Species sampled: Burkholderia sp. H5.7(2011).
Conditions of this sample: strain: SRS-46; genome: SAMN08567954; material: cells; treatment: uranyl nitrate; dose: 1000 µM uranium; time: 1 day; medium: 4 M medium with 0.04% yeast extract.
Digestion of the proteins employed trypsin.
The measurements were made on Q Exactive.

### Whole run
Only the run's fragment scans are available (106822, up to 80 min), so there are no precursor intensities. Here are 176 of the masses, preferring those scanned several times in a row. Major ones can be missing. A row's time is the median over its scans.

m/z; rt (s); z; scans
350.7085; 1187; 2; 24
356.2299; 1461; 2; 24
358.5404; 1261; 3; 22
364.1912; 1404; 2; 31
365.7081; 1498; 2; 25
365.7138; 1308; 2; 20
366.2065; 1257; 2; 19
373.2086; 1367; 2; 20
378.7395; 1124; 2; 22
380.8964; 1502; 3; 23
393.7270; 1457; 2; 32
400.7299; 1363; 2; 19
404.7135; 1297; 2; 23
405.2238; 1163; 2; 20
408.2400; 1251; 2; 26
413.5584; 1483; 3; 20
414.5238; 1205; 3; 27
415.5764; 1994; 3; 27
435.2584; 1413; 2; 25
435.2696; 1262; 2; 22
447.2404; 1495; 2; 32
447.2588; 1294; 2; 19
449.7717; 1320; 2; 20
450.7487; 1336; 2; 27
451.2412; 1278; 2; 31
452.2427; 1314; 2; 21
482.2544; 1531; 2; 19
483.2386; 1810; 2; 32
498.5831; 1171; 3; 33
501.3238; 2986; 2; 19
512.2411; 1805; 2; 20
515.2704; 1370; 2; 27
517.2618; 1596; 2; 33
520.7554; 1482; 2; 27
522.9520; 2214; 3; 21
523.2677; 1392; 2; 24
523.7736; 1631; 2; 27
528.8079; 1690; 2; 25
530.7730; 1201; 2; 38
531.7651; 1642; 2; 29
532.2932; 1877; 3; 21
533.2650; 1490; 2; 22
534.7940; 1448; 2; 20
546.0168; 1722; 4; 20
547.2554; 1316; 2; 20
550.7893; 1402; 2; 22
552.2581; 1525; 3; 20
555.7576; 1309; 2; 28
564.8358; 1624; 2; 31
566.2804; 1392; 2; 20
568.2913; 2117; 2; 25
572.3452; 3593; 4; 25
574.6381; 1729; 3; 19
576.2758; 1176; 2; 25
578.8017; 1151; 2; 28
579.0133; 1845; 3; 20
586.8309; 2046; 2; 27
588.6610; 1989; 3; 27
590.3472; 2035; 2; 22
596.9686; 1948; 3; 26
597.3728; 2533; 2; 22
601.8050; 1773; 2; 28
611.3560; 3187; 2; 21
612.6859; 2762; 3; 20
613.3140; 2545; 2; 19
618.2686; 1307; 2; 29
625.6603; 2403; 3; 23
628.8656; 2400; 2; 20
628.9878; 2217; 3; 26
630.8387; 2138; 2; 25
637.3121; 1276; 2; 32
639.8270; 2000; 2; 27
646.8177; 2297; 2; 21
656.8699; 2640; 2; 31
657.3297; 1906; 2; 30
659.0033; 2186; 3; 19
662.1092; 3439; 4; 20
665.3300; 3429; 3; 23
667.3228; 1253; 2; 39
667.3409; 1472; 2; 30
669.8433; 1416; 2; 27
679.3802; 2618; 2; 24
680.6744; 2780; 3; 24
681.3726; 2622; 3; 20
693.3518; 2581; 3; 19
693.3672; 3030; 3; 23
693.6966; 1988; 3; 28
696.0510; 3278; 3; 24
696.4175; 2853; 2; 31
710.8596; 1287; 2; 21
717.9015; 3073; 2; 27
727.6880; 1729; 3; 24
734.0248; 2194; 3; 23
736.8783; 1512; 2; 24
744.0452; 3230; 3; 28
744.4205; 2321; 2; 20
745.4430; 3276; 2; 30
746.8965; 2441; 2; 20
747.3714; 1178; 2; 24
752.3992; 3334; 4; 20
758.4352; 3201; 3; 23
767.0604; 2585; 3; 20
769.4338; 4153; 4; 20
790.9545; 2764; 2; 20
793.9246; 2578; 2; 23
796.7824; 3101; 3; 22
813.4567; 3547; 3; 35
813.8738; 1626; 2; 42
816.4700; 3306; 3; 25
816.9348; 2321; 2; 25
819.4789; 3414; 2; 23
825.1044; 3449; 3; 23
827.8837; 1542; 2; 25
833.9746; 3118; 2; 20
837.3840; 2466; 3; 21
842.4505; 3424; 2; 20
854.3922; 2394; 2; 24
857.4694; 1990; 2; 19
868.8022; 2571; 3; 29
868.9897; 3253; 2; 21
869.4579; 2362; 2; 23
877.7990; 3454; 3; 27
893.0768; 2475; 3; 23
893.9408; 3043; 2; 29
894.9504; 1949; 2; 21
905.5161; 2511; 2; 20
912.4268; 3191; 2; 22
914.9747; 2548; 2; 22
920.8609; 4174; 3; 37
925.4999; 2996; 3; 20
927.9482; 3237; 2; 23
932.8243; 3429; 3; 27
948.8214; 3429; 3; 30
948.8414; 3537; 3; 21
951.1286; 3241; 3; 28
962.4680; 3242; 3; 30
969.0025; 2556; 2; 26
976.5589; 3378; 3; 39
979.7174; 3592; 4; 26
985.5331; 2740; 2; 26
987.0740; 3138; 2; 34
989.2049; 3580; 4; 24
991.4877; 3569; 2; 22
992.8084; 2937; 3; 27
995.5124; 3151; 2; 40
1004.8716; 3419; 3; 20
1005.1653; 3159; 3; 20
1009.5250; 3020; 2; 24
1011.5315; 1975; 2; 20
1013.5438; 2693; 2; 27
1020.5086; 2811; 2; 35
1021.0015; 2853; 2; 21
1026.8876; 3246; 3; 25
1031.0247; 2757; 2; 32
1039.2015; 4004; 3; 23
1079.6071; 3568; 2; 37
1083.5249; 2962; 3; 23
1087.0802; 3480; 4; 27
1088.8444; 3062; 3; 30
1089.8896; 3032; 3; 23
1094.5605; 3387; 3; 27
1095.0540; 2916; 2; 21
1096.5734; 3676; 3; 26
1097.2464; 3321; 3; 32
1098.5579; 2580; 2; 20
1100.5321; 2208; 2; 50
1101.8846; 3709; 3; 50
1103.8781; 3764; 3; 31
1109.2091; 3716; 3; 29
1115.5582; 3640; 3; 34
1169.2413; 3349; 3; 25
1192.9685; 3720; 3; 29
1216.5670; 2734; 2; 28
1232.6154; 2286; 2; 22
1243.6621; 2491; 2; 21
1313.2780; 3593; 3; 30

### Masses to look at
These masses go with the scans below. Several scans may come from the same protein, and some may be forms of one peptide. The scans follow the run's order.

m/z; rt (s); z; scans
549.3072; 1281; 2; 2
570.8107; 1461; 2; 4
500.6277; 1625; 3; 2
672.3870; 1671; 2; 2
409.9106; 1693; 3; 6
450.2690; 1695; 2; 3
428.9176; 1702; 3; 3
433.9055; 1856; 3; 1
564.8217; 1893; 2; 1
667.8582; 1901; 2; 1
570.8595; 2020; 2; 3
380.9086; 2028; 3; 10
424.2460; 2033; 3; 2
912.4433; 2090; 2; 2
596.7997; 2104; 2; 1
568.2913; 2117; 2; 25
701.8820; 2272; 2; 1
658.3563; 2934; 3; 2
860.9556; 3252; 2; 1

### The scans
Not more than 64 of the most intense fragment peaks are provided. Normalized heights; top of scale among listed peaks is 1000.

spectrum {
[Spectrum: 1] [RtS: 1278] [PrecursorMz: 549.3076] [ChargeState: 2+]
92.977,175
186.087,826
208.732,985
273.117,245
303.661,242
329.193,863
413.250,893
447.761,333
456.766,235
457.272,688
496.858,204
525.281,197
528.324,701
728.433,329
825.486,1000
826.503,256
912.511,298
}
Suggested sequence: ANSPSLAKPGR (99%)
What each peak is: 825.486 [y8+]; 413.250 [y8++]; 329.193 [y3+]; 186.087 [b2+]; 528.324 [y5+]; 447.761 [y9-H2O++]; 728.433 [y7+]; 912.511 [y9+]; 273.117 [b3+]; 456.766 [y9++]

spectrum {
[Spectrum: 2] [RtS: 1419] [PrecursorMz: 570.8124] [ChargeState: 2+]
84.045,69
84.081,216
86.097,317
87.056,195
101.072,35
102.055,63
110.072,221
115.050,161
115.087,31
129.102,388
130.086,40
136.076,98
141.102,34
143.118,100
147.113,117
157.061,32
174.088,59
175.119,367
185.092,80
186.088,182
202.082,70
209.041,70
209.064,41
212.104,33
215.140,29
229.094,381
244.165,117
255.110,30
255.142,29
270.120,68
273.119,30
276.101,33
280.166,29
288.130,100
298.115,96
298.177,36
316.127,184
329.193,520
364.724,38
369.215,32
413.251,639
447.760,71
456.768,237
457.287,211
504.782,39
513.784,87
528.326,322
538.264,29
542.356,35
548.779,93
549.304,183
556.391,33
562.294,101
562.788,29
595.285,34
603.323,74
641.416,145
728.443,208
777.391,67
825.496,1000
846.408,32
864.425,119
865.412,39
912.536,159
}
Relative to scan 1, the neutral mass is about 43.01 Da heavier. Recurring here: that scan's y3+, y5+, y7+, y8+, y8++ and y9++. Moved by the same mass: that scan's b2+ to 229.094, b3+ to 316.127.
Suggested sequence: (carb)-ANSPSLAKPGR (85%)
What each peak is: 825.496 [y8+]; 413.251 [y8++]; 329.193 [y3+]; 229.094 [b2+]; 175.119 [y1+]; 528.326 [y5+]; 86.097 [imm L/I]; 456.768 [y9++]; 84.081 [imm K-NH3]; 457.287 [y4+]; 728.443 [y7+]; 87.056 [a1+]; 316.127 [b3+]; 115.050 [b1+]; 912.536 [y9+]; 641.416 [y6+]; 562.294 [p-NH3++]; 288.130 [a3+]; 298.115 [b3-H2O+]; 513.784 [y10++]; 185.092 [SP internal]; 447.760 [y9-H2O++]; 202.082 [NS internal]; 174.088 [NS-CO internal]; 504.782 [y10-H2O++]; 364.724 [y7++]; 298.177 [PSL internal]; 595.285 [b6-H2O+]; 369.215 [PSLA internal]; 280.166 [PSL-H2O internal]

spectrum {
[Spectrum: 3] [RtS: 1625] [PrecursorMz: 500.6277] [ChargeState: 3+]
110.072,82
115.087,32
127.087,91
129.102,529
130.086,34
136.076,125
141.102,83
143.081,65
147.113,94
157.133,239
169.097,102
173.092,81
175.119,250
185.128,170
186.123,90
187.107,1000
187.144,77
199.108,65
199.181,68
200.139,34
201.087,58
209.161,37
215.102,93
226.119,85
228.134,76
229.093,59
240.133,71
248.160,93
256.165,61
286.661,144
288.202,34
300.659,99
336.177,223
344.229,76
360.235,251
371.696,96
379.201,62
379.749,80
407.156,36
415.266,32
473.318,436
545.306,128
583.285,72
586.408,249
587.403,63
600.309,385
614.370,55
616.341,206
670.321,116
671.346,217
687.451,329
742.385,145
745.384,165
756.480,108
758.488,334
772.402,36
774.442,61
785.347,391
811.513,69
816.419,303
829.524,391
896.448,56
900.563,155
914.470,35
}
Suggested sequence: SGKGGNVAAATLIGKR (99%)
What each peak is: 473.318 [y4+]; 829.524 [y8+]; 600.309 [b7+]; 758.488 [y7+]; 687.451 [y6+]; 360.235 [y3+]; 175.119 [y1+]; 586.408 [y5+]; 336.177 [b8++]; 671.346 [b8+]; 900.563 [y9+]; 742.385 [b9+]; 300.659 [b7++]; 371.696 [b9++]; 186.123 [GK internal]; 173.092 [AT internal]; 379.749 [y7++]; 344.229 [y6++]; 583.285 [b7-NH3+]; 811.513 [y8-H2O+]; 143.081 [AA internal]; 229.093 [GGN internal]; 914.470 [b11+]; 115.087 [AA-CO internal]; 415.266 [y8++]
Probably co-isolated: ALAEAGAEIR, charge 2, m/z 500.78; its peaks: 185.128 [b2+]; 256.165 [b3+]; 288.202 [y2+]; 545.306 [y5+]; 616.341 [y6+]; 745.384 [y7+]; 816.419 [y8+]

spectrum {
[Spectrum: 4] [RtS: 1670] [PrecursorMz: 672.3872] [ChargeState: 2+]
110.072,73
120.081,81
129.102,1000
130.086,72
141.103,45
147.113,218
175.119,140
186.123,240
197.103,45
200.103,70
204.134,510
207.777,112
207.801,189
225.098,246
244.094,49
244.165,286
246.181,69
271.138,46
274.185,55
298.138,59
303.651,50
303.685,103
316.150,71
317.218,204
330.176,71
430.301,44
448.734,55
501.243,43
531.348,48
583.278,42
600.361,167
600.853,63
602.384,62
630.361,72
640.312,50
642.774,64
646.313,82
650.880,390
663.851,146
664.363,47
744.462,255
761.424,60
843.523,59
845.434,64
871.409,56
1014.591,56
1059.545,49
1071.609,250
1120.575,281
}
Against scan 3, the neutral mass is about 156.10 Da lighter. Moved by the same mass: that scan's y3+ to 204.134 (y2+ here), y4+ to 317.218 (y3+ here), y5+ to 430.301 (y4+ here), y6+ to 531.348 (y5+ here), y7+ to 602.384 (y6+ here).
Suggested sequence: SGKGGNVAAATLIGK (99%)
What each peak is: 129.102 [y1-H2O+]; 204.134 [y2+]; 744.462 [y8+]; 1071.609 [y12+]; 186.123 [y2-H2O+]; 147.113 [y1+]; 317.218 [y3+]; 600.361 [y13++]; 130.086 [y1-NH3+]; 330.176 [b4+]; 602.384 [y6+]; 843.523 [y9+]; 1014.591 [y11+]; 448.734 [b11-H2O++]; 531.348 [y5+]; 271.138 [GNV internal]; 430.301 [y4+]; 501.243 [b6+]; 583.278 [b7-NH3+]

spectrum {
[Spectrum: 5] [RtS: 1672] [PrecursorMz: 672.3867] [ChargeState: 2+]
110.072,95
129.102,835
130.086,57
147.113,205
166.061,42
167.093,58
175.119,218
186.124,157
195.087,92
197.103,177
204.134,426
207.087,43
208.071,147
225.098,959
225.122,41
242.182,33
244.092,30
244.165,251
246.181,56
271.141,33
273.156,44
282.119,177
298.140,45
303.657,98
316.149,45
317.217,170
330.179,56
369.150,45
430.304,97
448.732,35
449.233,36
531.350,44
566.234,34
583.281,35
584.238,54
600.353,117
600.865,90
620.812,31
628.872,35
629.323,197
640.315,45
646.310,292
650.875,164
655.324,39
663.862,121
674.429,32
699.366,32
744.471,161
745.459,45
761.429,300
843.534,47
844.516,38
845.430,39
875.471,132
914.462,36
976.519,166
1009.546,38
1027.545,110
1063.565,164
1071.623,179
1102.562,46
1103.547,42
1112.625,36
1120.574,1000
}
The same precursor as scan 4 and at about the same time. The peaks in common include scan 4's y2+, y3+, y4+, y5+, y8+, y9+, y12+ and y13++.
Suggested sequence: SGKGGNVAAATLIGK (99%)
What each peak is: 129.102 [y1-H2O+]; 204.134 [y2+]; 147.113 [y1+]; 1071.623 [y12+]; 317.217 [y3+]; 744.471 [y8+]; 186.124 [y2-H2O+]; 663.862 [p-NH3++]; 600.353 [y13++]; 1027.545 [b12+]; 430.304 [y4+]; 130.086 [y1-NH3+]; 330.179 [b4+]; 843.534 [y9+]; 273.156 [b3+]; 531.350 [y5+]; 1009.546 [b12-H2O+]; 449.233 [b11-NH3++]; 914.462 [b11+]; 448.732 [b11-H2O++]; 583.281 [b7-NH3+]; 628.872 [y14++]; 271.141 [GNV internal]
Probably co-isolated: SHGSTNPYNLVR, charge 2, m/z 672.84; its peaks: 175.119 [y1+]; 225.098 [b2+]; 282.119 [b3+]; 369.150 [b4+]; 761.429 [y6+]; 875.471 [y7+]; 976.519 [y8+]; 1120.574 [y10+]

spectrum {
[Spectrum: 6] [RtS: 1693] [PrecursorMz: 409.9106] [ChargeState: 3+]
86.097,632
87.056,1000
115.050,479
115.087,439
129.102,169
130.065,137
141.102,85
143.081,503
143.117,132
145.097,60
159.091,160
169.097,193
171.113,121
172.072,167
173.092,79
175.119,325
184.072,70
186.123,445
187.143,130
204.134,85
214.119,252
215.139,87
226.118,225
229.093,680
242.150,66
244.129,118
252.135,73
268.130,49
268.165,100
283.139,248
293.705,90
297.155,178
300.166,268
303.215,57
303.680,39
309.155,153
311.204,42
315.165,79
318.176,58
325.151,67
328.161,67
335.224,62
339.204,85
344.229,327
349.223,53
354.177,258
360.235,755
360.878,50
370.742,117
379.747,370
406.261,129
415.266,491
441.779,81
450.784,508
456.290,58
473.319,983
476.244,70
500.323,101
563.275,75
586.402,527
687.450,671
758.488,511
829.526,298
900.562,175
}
Compared with scan 3, this peptide measures about 272.15 Da lighter. The peaks in common include scan 3's y5+, y6+, y6++, y7+, y7++, y8+, y8++ and y9+. Shifted by that mass: scan 3's b7+ to 328.161 (b4+ here).
Suggested sequence: GGNVAAATLIGKR (99%)
What each peak is: 87.056 [a2+]; 473.319 [y4+]; 360.235 [y3+]; 229.093 [b3+]; 687.450 [y6+]; 86.097 [imm L/I]; 586.402 [y5+]; 758.488 [y7+]; 450.784 [y9++]; 143.081 [AA internal]; 415.266 [y8++]; 115.050 [b2+]; 186.123 [GK internal]; 115.087 [AA-CO internal]; 379.747 [y7++]; 344.229 [y6++]; 175.119 [y1+]; 829.526 [y8+]; 300.166 [a4+]; 214.119 [NV internal]; 226.118 [AAT-H2O internal]; 900.562 [y9+]; 172.072 [GN internal]; 143.117 [VA-CO internal]; 187.143 [TL-CO internal]; 406.261 [y8-H2O++]; 171.113 [VA internal]; 244.129 [AAT internal]; 370.742 [y7-H2O++]; 500.323 [y10++]; 293.705 [y5++]; 215.139 [TL internal]; 441.779 [y9-H2O++]; 315.165 [AAAT internal]; 173.092 [AT internal]; 328.161 [b4+]; 242.150 [VAA internal]; 335.224 [y6-H2O++]; 145.097 [AT-CO internal]; 456.290 [y4-NH3+]; 303.215 [y2+]

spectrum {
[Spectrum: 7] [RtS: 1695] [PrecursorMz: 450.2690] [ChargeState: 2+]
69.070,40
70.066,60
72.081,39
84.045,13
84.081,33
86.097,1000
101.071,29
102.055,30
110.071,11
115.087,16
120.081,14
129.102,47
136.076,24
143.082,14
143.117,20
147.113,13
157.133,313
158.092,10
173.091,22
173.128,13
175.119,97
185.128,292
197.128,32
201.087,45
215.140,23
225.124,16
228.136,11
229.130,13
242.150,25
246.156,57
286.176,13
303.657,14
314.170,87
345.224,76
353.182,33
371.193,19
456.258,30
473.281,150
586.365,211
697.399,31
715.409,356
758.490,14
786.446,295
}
Suggested sequence: IAELQVAR (99%)
What each peak is: 86.097 [imm L/I]; 715.409 [y6+]; 157.133 [a2+]; 786.446 [y7+]; 185.128 [b2+]; 586.365 [y5+]; 473.281 [y4+]; 175.119 [y1+]; 314.170 [b3+]; 345.224 [y3+]; 246.156 [y2+]; 201.087 [AE internal]; 72.081 [imm V]; 353.182 [ELQ-H2O internal]; 697.399 [y6-H2O+]; 102.055 [imm E]; 456.258 [y4-NH3+]; 101.071 [imm Q]; 242.150 [LQ internal]; 173.091 [AE-CO internal]; 371.193 [ELQ internal]; 286.176 [a3+]; 84.045 [imm E-H2O]; 229.130 [y2-NH3+]; 158.092 [y1-NH3+]

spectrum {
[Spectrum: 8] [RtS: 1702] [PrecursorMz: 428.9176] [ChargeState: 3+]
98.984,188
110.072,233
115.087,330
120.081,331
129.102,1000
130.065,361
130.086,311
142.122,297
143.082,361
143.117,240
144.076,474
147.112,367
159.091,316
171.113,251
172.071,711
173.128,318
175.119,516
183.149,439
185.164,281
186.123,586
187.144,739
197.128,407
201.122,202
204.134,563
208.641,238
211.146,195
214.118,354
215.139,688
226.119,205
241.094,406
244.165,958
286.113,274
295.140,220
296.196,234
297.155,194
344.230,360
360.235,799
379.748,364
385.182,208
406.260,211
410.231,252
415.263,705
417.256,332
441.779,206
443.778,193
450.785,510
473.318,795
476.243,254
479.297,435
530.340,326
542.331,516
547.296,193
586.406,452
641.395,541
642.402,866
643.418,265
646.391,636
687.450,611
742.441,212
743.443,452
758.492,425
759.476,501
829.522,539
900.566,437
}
Against scan 6, the neutral mass is about 57.02 Da heavier. Recurring here: scan 6's y6+, y6++, y7+, y7++, y8+, y8++, y9+ and y9++. Shifted by that mass: scan 6's b2+ to 172.071, b3+ to 286.113, b4+ to 385.182.
Suggested sequence: (cam)-GGNVAAATLIGKR (75%)
What each peak is: 360.235 [y3+]; 473.318 [y4+]; 172.071 [b2+]; 415.263 [y8++]; 687.450 [y6+]; 829.522 [y8+]; 175.119 [y1+]; 450.785 [y9++]; 144.076 [a2+]; 586.406 [y5+]; 900.566 [y9+]; 758.492 [y7+]; 379.748 [y7++]; 344.230 [y6++]; 214.118 [AAA internal]; 286.113 [b3+]; 406.260 [y8-H2O++]; 385.182 [b4+]; 441.779 [y9-H2O++]; 547.296 [b12-NH3++]

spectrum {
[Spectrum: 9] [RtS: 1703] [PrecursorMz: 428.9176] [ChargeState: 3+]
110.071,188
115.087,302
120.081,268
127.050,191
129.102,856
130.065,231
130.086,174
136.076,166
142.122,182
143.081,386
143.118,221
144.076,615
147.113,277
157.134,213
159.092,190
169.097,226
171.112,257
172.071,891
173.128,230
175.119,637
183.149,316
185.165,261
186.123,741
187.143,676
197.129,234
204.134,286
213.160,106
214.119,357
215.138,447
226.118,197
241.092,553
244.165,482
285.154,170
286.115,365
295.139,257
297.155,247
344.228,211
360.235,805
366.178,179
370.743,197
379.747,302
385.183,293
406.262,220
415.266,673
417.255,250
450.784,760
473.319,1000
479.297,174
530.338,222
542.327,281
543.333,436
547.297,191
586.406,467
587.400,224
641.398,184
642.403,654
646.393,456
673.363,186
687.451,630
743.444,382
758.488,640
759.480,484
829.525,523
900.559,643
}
Compared with scan 6, this peptide measures about 57.02 Da heavier. The peaks in common include scan 6's y6+, y6++, y7+, y7++, y8+, y8++, y9+ and y9++. Moved by the same mass: that scan's b2+ to 172.071, b3+ to 286.115, b4+ to 385.183.
Suggested sequence: (cam)-GGNVAAATLIGKR (75%)
What each peak is: 473.319 [y4+]; 172.071 [b2+]; 360.235 [y3+]; 450.784 [y9++]; 186.123 [GK internal]; 187.143 [TL-CO internal]; 415.266 [y8++]; 900.559 [y9+]; 758.488 [y7+]; 175.119 [y1+]; 687.451 [y6+]; 144.076 [a2+]; 829.525 [y8+]; 586.406 [y5+]; 215.138 [TL internal]; 143.081 [AA internal]; 286.115 [b3+]; 214.119 [NV internal]; 115.087 [AA-CO internal]; 379.747 [y7++]; 385.183 [b4+]; 171.112 [VA internal]; 197.129 [TL-H2O internal]; 143.118 [VA-CO internal]; 406.262 [y8-H2O++]; 344.228 [y6++]; 370.743 [y7-H2O++]; 285.154 [NVA internal]

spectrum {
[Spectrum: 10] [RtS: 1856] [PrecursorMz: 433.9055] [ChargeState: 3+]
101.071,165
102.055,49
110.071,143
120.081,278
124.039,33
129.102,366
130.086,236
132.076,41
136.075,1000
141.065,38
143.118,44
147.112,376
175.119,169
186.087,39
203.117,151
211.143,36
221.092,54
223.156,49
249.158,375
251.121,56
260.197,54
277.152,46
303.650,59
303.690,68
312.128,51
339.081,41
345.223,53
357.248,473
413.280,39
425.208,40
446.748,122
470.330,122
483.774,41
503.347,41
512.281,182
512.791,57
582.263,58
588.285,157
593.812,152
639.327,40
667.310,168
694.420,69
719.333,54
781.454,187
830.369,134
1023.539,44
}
Suggested sequence: IYGGQSSHLPLK (99%)
What each peak is: 136.075 [imm Y]; 357.248 [y3+]; 147.112 [y1+]; 249.158 [a2+]; 129.102 [y1-H2O+]; 130.086 [y1-NH3+]; 781.454 [y7+]; 512.281 [y10++]; 101.071 [imm Q]; 593.812 [y11++]; 110.071 [imm H]; 830.369 [b8+]; 470.330 [y4+]; 446.748 [y8-NH3++]; 694.420 [y6+]; 260.197 [y2+]; 221.092 [YG internal]; 312.128 [SSH internal]; 277.152 [b2+]; 1023.539 [y10+]; 483.774 [y9++]; 186.087 [GQ internal]; 211.143 [LP internal]

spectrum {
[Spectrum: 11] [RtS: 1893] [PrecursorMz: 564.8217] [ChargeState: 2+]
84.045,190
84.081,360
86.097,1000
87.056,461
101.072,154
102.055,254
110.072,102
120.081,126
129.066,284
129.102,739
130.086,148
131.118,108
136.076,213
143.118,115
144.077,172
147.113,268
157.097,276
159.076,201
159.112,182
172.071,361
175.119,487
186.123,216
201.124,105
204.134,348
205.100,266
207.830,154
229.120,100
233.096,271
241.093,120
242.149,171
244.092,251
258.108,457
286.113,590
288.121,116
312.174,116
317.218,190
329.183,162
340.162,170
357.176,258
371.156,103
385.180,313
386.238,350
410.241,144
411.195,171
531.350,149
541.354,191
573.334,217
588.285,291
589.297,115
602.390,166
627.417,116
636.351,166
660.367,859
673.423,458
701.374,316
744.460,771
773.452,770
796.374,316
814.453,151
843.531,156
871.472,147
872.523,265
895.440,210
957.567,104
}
Relative to scan 5, the neutral mass is about 215.13 Da lighter. The peaks in common include that scan's y1+, y2+, y3+, y5+, y8+ and y9+.
Suggested sequence: (cam)-GGNVAAATLIGK (70%)
What each peak is: 86.097 [imm L/I]; 744.460 [y8+]; 129.102 [y1-H2O+]; 286.113 [b3+]; 87.056 [a1+]; 673.423 [y7+]; 172.071 [b2+]; 84.081 [imm K-NH3]; 204.134 [y2+]; 385.180 [b4+]; 147.113 [y1+]; 186.123 [y2-H2O+]; 317.218 [y3+]; 144.077 [a2+]; 242.149 [VAA internal]; 602.390 [y6+]; 843.531 [y9+]; 531.350 [y5+]; 130.086 [y1-NH3+]; 957.567 [y10+]

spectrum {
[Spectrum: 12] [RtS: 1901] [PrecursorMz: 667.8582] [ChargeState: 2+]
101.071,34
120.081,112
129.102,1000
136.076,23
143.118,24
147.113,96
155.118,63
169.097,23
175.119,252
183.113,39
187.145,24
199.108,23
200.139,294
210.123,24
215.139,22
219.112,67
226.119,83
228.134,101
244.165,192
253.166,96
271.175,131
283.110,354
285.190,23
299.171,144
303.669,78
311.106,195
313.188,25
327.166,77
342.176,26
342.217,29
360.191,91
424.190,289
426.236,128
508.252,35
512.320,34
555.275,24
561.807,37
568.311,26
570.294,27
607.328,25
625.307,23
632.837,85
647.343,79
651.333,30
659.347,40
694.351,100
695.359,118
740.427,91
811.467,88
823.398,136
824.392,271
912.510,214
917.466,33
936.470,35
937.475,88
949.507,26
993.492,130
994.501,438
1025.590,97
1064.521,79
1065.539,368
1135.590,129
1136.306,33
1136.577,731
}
Suggested sequence: AKAAGIESVAFDR (99%)
What each peak is: 200.139 [b2+]; 175.119 [y1+]; 823.398 [y7+]; 271.175 [b3+]; 993.492 [y9+]; 1135.590 [y11+]; 120.081 [imm F]; 694.351 [y6+]; 253.166 [b3-H2O+]; 1064.521 [y10+]; 659.347 [p-NH3++]; 183.113 [b2-NH3+]; 936.470 [y8+]; 508.252 [y4+]; 512.320 [b6+]; 342.217 [b4+]; 313.188 [AAGI internal]; 607.328 [y5+]

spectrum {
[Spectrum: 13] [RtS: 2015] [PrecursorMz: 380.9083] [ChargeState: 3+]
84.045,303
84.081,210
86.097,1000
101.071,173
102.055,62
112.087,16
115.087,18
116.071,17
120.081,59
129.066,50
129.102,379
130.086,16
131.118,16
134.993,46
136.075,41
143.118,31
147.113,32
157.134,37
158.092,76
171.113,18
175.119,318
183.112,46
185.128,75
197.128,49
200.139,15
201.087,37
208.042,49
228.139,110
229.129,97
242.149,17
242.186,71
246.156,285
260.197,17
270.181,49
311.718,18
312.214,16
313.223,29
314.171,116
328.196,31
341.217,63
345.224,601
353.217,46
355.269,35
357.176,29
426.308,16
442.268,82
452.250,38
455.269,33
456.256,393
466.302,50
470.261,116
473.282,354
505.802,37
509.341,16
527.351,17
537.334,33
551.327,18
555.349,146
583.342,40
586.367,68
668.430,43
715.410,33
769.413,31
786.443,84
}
Compared with scan 7, the neutral mass is about 241.18 Da heavier. Shared peaks include scan 7's y1+, y2+, y3+, y4+, y5+, y6+ and y7+. Shifted by that mass: that scan's b2+ to 426.308 (b4+ here), b3+ to 555.349 (b5+ here).
Suggested sequence: IKIAELQVAR (98%)
What each peak is: 86.097 [imm L/I]; 345.224 [y3+]; 456.256 [y4-NH3+]; 473.282 [y4+]; 175.119 [y1+]; 84.045 [imm E-H2O]; 246.156 [y2+]; 84.081 [imm K-NH3]; 101.071 [imm Q]; 555.349 [b5+]; 314.171 [IAE internal]; 470.261 [ELQV internal]; 229.129 [y2-NH3+]; 786.443 [y7+]; 442.268 [KIAE internal]; 158.092 [y1-NH3+]; 185.128 [IA internal]; 242.186 [b2+]; 586.367 [y5+]; 341.217 [LQV internal]; 102.055 [imm E]; 668.430 [b6+]; 505.802 [y9-NH3++]; 201.087 [AE internal]; 157.134 [IA-CO internal]; 355.269 [b3+]; 537.334 [b5-H2O+]; 715.410 [y6+]; 455.269 [y4-H2O+]; 143.118 [VA-CO internal]; 328.196 [y3-NH3+]; 769.413 [y7-NH3+]; 313.223 [KIA internal]; 171.113 [VA internal]; 242.149 [LQ internal]; 527.351 [a5+]; 112.087 [imm R-NH3]; 426.308 [b4+]

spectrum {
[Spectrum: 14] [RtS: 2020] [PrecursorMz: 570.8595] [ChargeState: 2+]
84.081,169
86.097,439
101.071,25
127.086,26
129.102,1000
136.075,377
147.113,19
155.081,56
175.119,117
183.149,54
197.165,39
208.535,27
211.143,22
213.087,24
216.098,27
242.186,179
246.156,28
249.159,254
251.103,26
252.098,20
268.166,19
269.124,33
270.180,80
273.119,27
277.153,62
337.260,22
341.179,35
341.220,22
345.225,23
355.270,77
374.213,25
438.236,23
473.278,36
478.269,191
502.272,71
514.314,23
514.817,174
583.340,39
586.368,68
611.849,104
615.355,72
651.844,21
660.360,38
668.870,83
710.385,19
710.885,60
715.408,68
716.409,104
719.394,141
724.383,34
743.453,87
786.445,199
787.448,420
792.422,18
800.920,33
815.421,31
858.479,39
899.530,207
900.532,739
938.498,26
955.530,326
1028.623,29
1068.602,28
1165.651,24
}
The same neutral mass as scan 13, in a different charge state and at about the same time. Shared peaks include that scan's b3+, y1+, y2+, y3+, y4+, y5+, y6+ and y7+.
Suggested sequence: IKIAELQVAR (99%)
What each peak is: 86.097 [imm L/I]; 899.530 [y8+]; 786.445 [y7+]; 242.186 [b2+]; 84.081 [imm K-NH3]; 175.119 [y1+]; 355.270 [b3+]; 715.408 [y6+]; 586.368 [y5+]; 473.278 [y4+]; 246.156 [y2+]; 101.071 [imm Q]; 514.314 [y9++]; 345.225 [y3+]; 341.220 [LQV internal]; 337.260 [b3-H2O+]

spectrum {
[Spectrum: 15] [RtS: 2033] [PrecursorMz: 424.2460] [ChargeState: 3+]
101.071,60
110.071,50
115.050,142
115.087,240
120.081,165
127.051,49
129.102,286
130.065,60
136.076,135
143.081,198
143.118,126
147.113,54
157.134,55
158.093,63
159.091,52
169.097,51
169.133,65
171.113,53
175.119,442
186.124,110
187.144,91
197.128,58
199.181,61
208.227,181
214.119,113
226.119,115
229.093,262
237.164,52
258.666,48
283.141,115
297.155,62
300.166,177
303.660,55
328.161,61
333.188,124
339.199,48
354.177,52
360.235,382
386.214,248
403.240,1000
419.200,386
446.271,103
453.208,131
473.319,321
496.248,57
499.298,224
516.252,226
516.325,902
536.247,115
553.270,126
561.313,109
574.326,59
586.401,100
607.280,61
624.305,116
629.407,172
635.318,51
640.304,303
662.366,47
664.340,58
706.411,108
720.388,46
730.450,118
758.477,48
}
Suggested sequence: GGNVNAATLIGKR (99%)
What each peak is: 175.119 [y1+]; 360.235 [y3+]; 473.319 [y4+]; 229.093 [b3+]; 300.166 [a4+]; 115.050 [b2+]; 586.401 [y5+]; 158.093 [y1-NH3+]; 328.161 [b4+]; 237.164 [y4++]

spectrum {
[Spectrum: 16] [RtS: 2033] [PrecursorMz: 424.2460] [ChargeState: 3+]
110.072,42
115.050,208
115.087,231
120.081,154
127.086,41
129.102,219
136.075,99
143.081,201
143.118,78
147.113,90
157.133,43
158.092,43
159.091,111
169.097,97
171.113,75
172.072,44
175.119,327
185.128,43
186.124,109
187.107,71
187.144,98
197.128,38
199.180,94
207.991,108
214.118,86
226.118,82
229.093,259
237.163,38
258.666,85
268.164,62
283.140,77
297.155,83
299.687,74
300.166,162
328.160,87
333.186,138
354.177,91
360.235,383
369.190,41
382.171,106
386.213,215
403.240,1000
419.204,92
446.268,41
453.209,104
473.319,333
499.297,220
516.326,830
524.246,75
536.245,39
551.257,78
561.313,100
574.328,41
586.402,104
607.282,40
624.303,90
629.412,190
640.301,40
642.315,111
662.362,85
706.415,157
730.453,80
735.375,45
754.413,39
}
The same precursor as scan 15 and at about the same time. Recurring here: that scan's b2+, b3+, b4+, y1+, y3+, y4+, y4++ and y5+.
Suggested sequence: GGNVNAATLIGKR (99%)
What each peak is: 360.235 [y3+]; 473.319 [y4+]; 175.119 [y1+]; 229.093 [b3+]; 115.050 [b2+]; 300.166 [a4+]; 586.402 [y5+]; 328.160 [b4+]; 158.092 [y1-NH3+]; 237.163 [y4++]

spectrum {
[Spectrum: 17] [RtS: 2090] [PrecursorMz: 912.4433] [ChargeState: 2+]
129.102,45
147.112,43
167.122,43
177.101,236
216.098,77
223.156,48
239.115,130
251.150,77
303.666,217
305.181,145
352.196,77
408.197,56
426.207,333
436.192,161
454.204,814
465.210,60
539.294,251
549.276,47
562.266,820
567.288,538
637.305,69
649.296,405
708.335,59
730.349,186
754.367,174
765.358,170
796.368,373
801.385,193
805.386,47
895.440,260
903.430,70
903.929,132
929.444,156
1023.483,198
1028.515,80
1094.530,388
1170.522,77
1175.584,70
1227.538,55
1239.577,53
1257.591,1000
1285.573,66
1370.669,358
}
Suggested sequence: TNTHIYAQVFSPC(cam)GTK (99%)
What each peak is: 1257.591 [y11+]; 562.266 [y5+]; 454.204 [b4+]; 567.288 [b5+]; 649.296 [y6+]; 1094.530 [y10+]; 796.368 [y7+]; 1370.669 [y12+]; 426.207 [a4+]; 895.440 [y8+]; 539.294 [a5+]; 1023.483 [y9+]; 801.385 [b7+]; 730.349 [b6+]; 754.367 [y13++]; 436.192 [b4-H2O+]; 929.444 [b8+]; 305.181 [y3+]; 903.929 [p-NH3++]; 239.115 [TH internal]; 1028.515 [b9+]; 352.196 [THI internal]; 216.098 [b2+]; 251.150 [HI internal]; 903.430 [p-H2O++]; 1175.584 [b10+]; 465.210 [y4+]; 1239.577 [y11-H2O+]; 223.156 [HI-CO internal]; 549.276 [b5-H2O+]; 129.102 [y1-H2O+]; 147.112 [y1+]

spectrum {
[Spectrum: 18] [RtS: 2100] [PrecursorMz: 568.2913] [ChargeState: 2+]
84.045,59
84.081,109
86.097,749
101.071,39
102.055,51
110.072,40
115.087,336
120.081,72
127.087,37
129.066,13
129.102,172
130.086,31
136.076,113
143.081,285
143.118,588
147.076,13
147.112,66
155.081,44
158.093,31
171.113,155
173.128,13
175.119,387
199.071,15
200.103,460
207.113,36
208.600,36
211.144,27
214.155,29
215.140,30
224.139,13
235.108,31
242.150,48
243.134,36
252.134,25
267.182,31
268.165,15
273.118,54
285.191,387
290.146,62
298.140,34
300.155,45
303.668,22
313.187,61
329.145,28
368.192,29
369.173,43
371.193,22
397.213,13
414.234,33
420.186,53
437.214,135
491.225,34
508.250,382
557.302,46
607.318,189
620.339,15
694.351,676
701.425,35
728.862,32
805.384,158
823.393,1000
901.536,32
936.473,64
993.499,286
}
Against scan 12, this peptide measures about 199.13 Da lighter. Recurring here: scan 12's y1+, y4+, y5+, y6+, y7+, y8+ and y9+. Moved by the same mass: that scan's b4+ to 143.081 (b2+ here), b6+ to 313.187 (b4+ here).
Suggested sequence: AAGIESVAFDR (99%)
What each peak is: 823.393 [y7+]; 86.097 [imm L/I]; 694.351 [y6+]; 143.118 [GI-CO internal]; 200.103 [b3+]; 285.191 [a4+]; 175.119 [y1+]; 508.250 [y4+]; 115.087 [a2+]; 993.499 [y9+]; 143.081 [b2+]; 607.318 [y5+]; 805.384 [y7-H2O+]; 171.113 [GI internal]; 437.214 [y3+]; 120.081 [imm F]; 936.473 [y8+]; 290.146 [y2+]; 313.187 [b4+]; 84.045 [imm E-H2O]; 273.118 [y2-NH3+]; 420.186 [y3-NH3+]; 102.055 [imm E]; 242.150 [AGI internal]; 300.155 [GIE internal]; 101.071 [AG-CO internal]; 243.134 [IE internal]; 491.225 [y4-NH3+]; 158.093 [y1-NH3+]; 215.140 [IE-CO internal]; 371.193 [AGIE internal]; 129.066 [AG internal]

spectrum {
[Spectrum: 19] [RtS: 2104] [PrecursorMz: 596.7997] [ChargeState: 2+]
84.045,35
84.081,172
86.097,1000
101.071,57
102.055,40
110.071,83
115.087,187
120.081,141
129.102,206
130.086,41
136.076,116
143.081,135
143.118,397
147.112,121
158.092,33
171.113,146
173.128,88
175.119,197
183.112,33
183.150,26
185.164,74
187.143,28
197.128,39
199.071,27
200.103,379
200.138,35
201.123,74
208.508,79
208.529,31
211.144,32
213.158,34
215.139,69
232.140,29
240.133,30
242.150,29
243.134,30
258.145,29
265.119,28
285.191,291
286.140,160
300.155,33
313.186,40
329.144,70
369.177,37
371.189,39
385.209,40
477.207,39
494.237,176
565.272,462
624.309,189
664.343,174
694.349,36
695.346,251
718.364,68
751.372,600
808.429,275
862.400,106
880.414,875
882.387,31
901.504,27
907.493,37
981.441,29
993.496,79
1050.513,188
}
Compared with scan 18, this peptide measures about 57.02 Da heavier. Shared peaks include scan 18's b2+, b3+, b4+ and y1+. Shifted by that mass: scan 18's y3+ to 494.237, y4+ to 565.272, y5+ to 664.343, y6+ to 751.372, y7+ to 880.414.
Suggested sequence: AAGIESVAFD(cam)R (75%)
What each peak is: 86.097 [imm L/I]; 880.414 [y7+]; 751.372 [y6+]; 565.272 [y4+]; 143.118 [GI-CO internal]; 200.103 [b3+]; 285.191 [a4+]; 175.119 [y1+]; 1050.513 [y9+]; 115.087 [a2+]; 494.237 [y3+]; 664.343 [y5+]; 171.113 [GI internal]; 120.081 [imm F]; 143.081 [b2+]; 862.400 [y7-H2O+]; 993.496 [y8+]; 215.139 [IE-CO internal]; 313.186 [b4+]; 102.055 [imm E]; 371.189 [AGIE internal]; 477.207 [y3-NH3+]; 84.045 [imm E-H2O]; 300.155 [GIE internal]; 158.092 [y1-NH3+]; 240.133 [SVA-H2O internal]; 243.134 [IE internal]; 258.145 [SVA internal]; 242.150 [AGI internal]

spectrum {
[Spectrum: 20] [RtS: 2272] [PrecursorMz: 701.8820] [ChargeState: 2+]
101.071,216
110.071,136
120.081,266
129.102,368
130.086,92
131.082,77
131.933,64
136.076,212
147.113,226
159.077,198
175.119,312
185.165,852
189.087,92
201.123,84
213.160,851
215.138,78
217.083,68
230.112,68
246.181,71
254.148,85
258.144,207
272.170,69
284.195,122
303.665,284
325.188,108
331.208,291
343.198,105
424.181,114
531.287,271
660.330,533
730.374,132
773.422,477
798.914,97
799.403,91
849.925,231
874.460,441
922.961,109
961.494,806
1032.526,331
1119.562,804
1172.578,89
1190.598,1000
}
Suggested sequence: VLASASTLEAE(cam)VR (55%)
What each peak is: 1190.598 [y11+]; 185.165 [a2+]; 213.160 [b2+]; 961.494 [y8+]; 1119.562 [y10+]; 660.330 [y5+]; 874.460 [y7+]; 1032.526 [y9+]; 175.119 [y1+]; 531.287 [y4+]; 159.077 [AS internal]; 284.195 [b3+]; 343.198 [LASA internal]; 189.087 [ST internal]; 1172.578 [y11-H2O+]; 215.138 [TL internal]; 131.082 [AS-CO internal]; 230.112 [ASA internal]

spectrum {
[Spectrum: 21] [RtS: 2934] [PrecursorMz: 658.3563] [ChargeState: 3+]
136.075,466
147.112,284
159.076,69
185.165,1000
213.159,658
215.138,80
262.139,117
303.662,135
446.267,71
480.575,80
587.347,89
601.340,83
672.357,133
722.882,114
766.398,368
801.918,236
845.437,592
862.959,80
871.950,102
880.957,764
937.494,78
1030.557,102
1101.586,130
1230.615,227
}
Suggested sequence: VLASASTLEAEVRAELADK (99%)
What each peak is: 185.165 [a2+]; 880.957 [y17++]; 213.159 [b2+]; 845.437 [y16++]; 766.398 [y14++]; 147.112 [y1+]; 801.918 [y15++]; 1230.615 [y11+]; 672.357 [y12++]; 1101.586 [y10+]; 262.139 [y2+]; 722.882 [y13++]; 1030.557 [y9+]; 871.950 [y17-H2O++]; 215.138 [TL internal]; 937.494 [y18++]; 159.076 [AS internal]

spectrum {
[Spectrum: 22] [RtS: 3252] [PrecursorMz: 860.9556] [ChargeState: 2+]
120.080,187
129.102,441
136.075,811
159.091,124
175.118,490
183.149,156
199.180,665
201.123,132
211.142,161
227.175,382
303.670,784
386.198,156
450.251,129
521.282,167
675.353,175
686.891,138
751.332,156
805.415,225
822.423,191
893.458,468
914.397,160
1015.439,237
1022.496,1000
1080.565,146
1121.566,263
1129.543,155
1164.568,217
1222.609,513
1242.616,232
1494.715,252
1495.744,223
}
Suggested sequence: ILSGQTVEAFWNSLR (99%)
What each peak is: 1022.496 [y8+]; 199.180 [a2+]; 1222.609 [y10+]; 175.118 [y1+]; 893.458 [y7+]; 227.175 [b2+]; 1121.566 [y9+]; 1494.715 [y13+]; 822.423 [y6+]; 120.080 [imm F]; 675.353 [y5+]; 386.198 [LSGQ internal]; 201.123 [LS internal]; 159.091 [imm W]

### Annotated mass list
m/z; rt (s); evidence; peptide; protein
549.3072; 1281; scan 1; ANSPSLAKPGR; secY
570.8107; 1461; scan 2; (carb)-ANSPSLAKPGR; secY
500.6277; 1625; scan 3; SGKGGNVAAATLIGKR; rplR
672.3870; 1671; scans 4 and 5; SGKGGNVAAATLIGK; rplR
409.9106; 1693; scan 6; GGNVAAATLIGKR; rplR
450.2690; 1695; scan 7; IAELQVAR; rplR
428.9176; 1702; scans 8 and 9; (cam)-GGNVAAATLIGKR (uncertain); rplR, if the peptide is right
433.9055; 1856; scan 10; IYGGQSSHLPLK; secY
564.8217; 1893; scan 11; (cam)-GGNVAAATLIGK (uncertain); rplR, if the peptide is right
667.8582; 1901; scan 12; AKAAGIESVAFDR; rplR
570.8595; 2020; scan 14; IKIAELQVAR; rplR
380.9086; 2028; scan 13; IKIAELQVAR; rplR
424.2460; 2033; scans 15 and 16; GGNVNAATLIGKR; a variant or close relative of rplR
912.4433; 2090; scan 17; TNTHIYAQVFSPC(cam)GTK; rplR
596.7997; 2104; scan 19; AAGIESVAFD(cam)R (uncertain); rplR, if the peptide is right
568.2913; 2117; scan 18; AAGIESVAFDR; rplR
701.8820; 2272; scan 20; VLASASTLEAE(cam)VR (uncertain); rplR, if the peptide is right
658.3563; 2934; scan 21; VLASASTLEAEVRAELADK; rplR
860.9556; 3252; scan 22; ILSGQTVEAFWNSLR; Methionine synthase (A0AAE8T4F7)

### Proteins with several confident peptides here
- Scans 1, 2 and 10: 2 peptides of Protein translocase subunit SecY (secY, A0A1R1JBB9, Burkholderia ubonensis). These scans cover residues 2-12 and 255-266 of its 449 residues.
- Scans 3, 4, 5, 6, 7, 12, 13, 14, 15, 16, 17, 18 and 21: 10 peptides of Large ribosomal subunit protein uL18 (rplR, A0A105YB57, Burkholderia ubonensis) or of its close relatives. Scans 8, 9, 11, 19 and 20 may belong here too.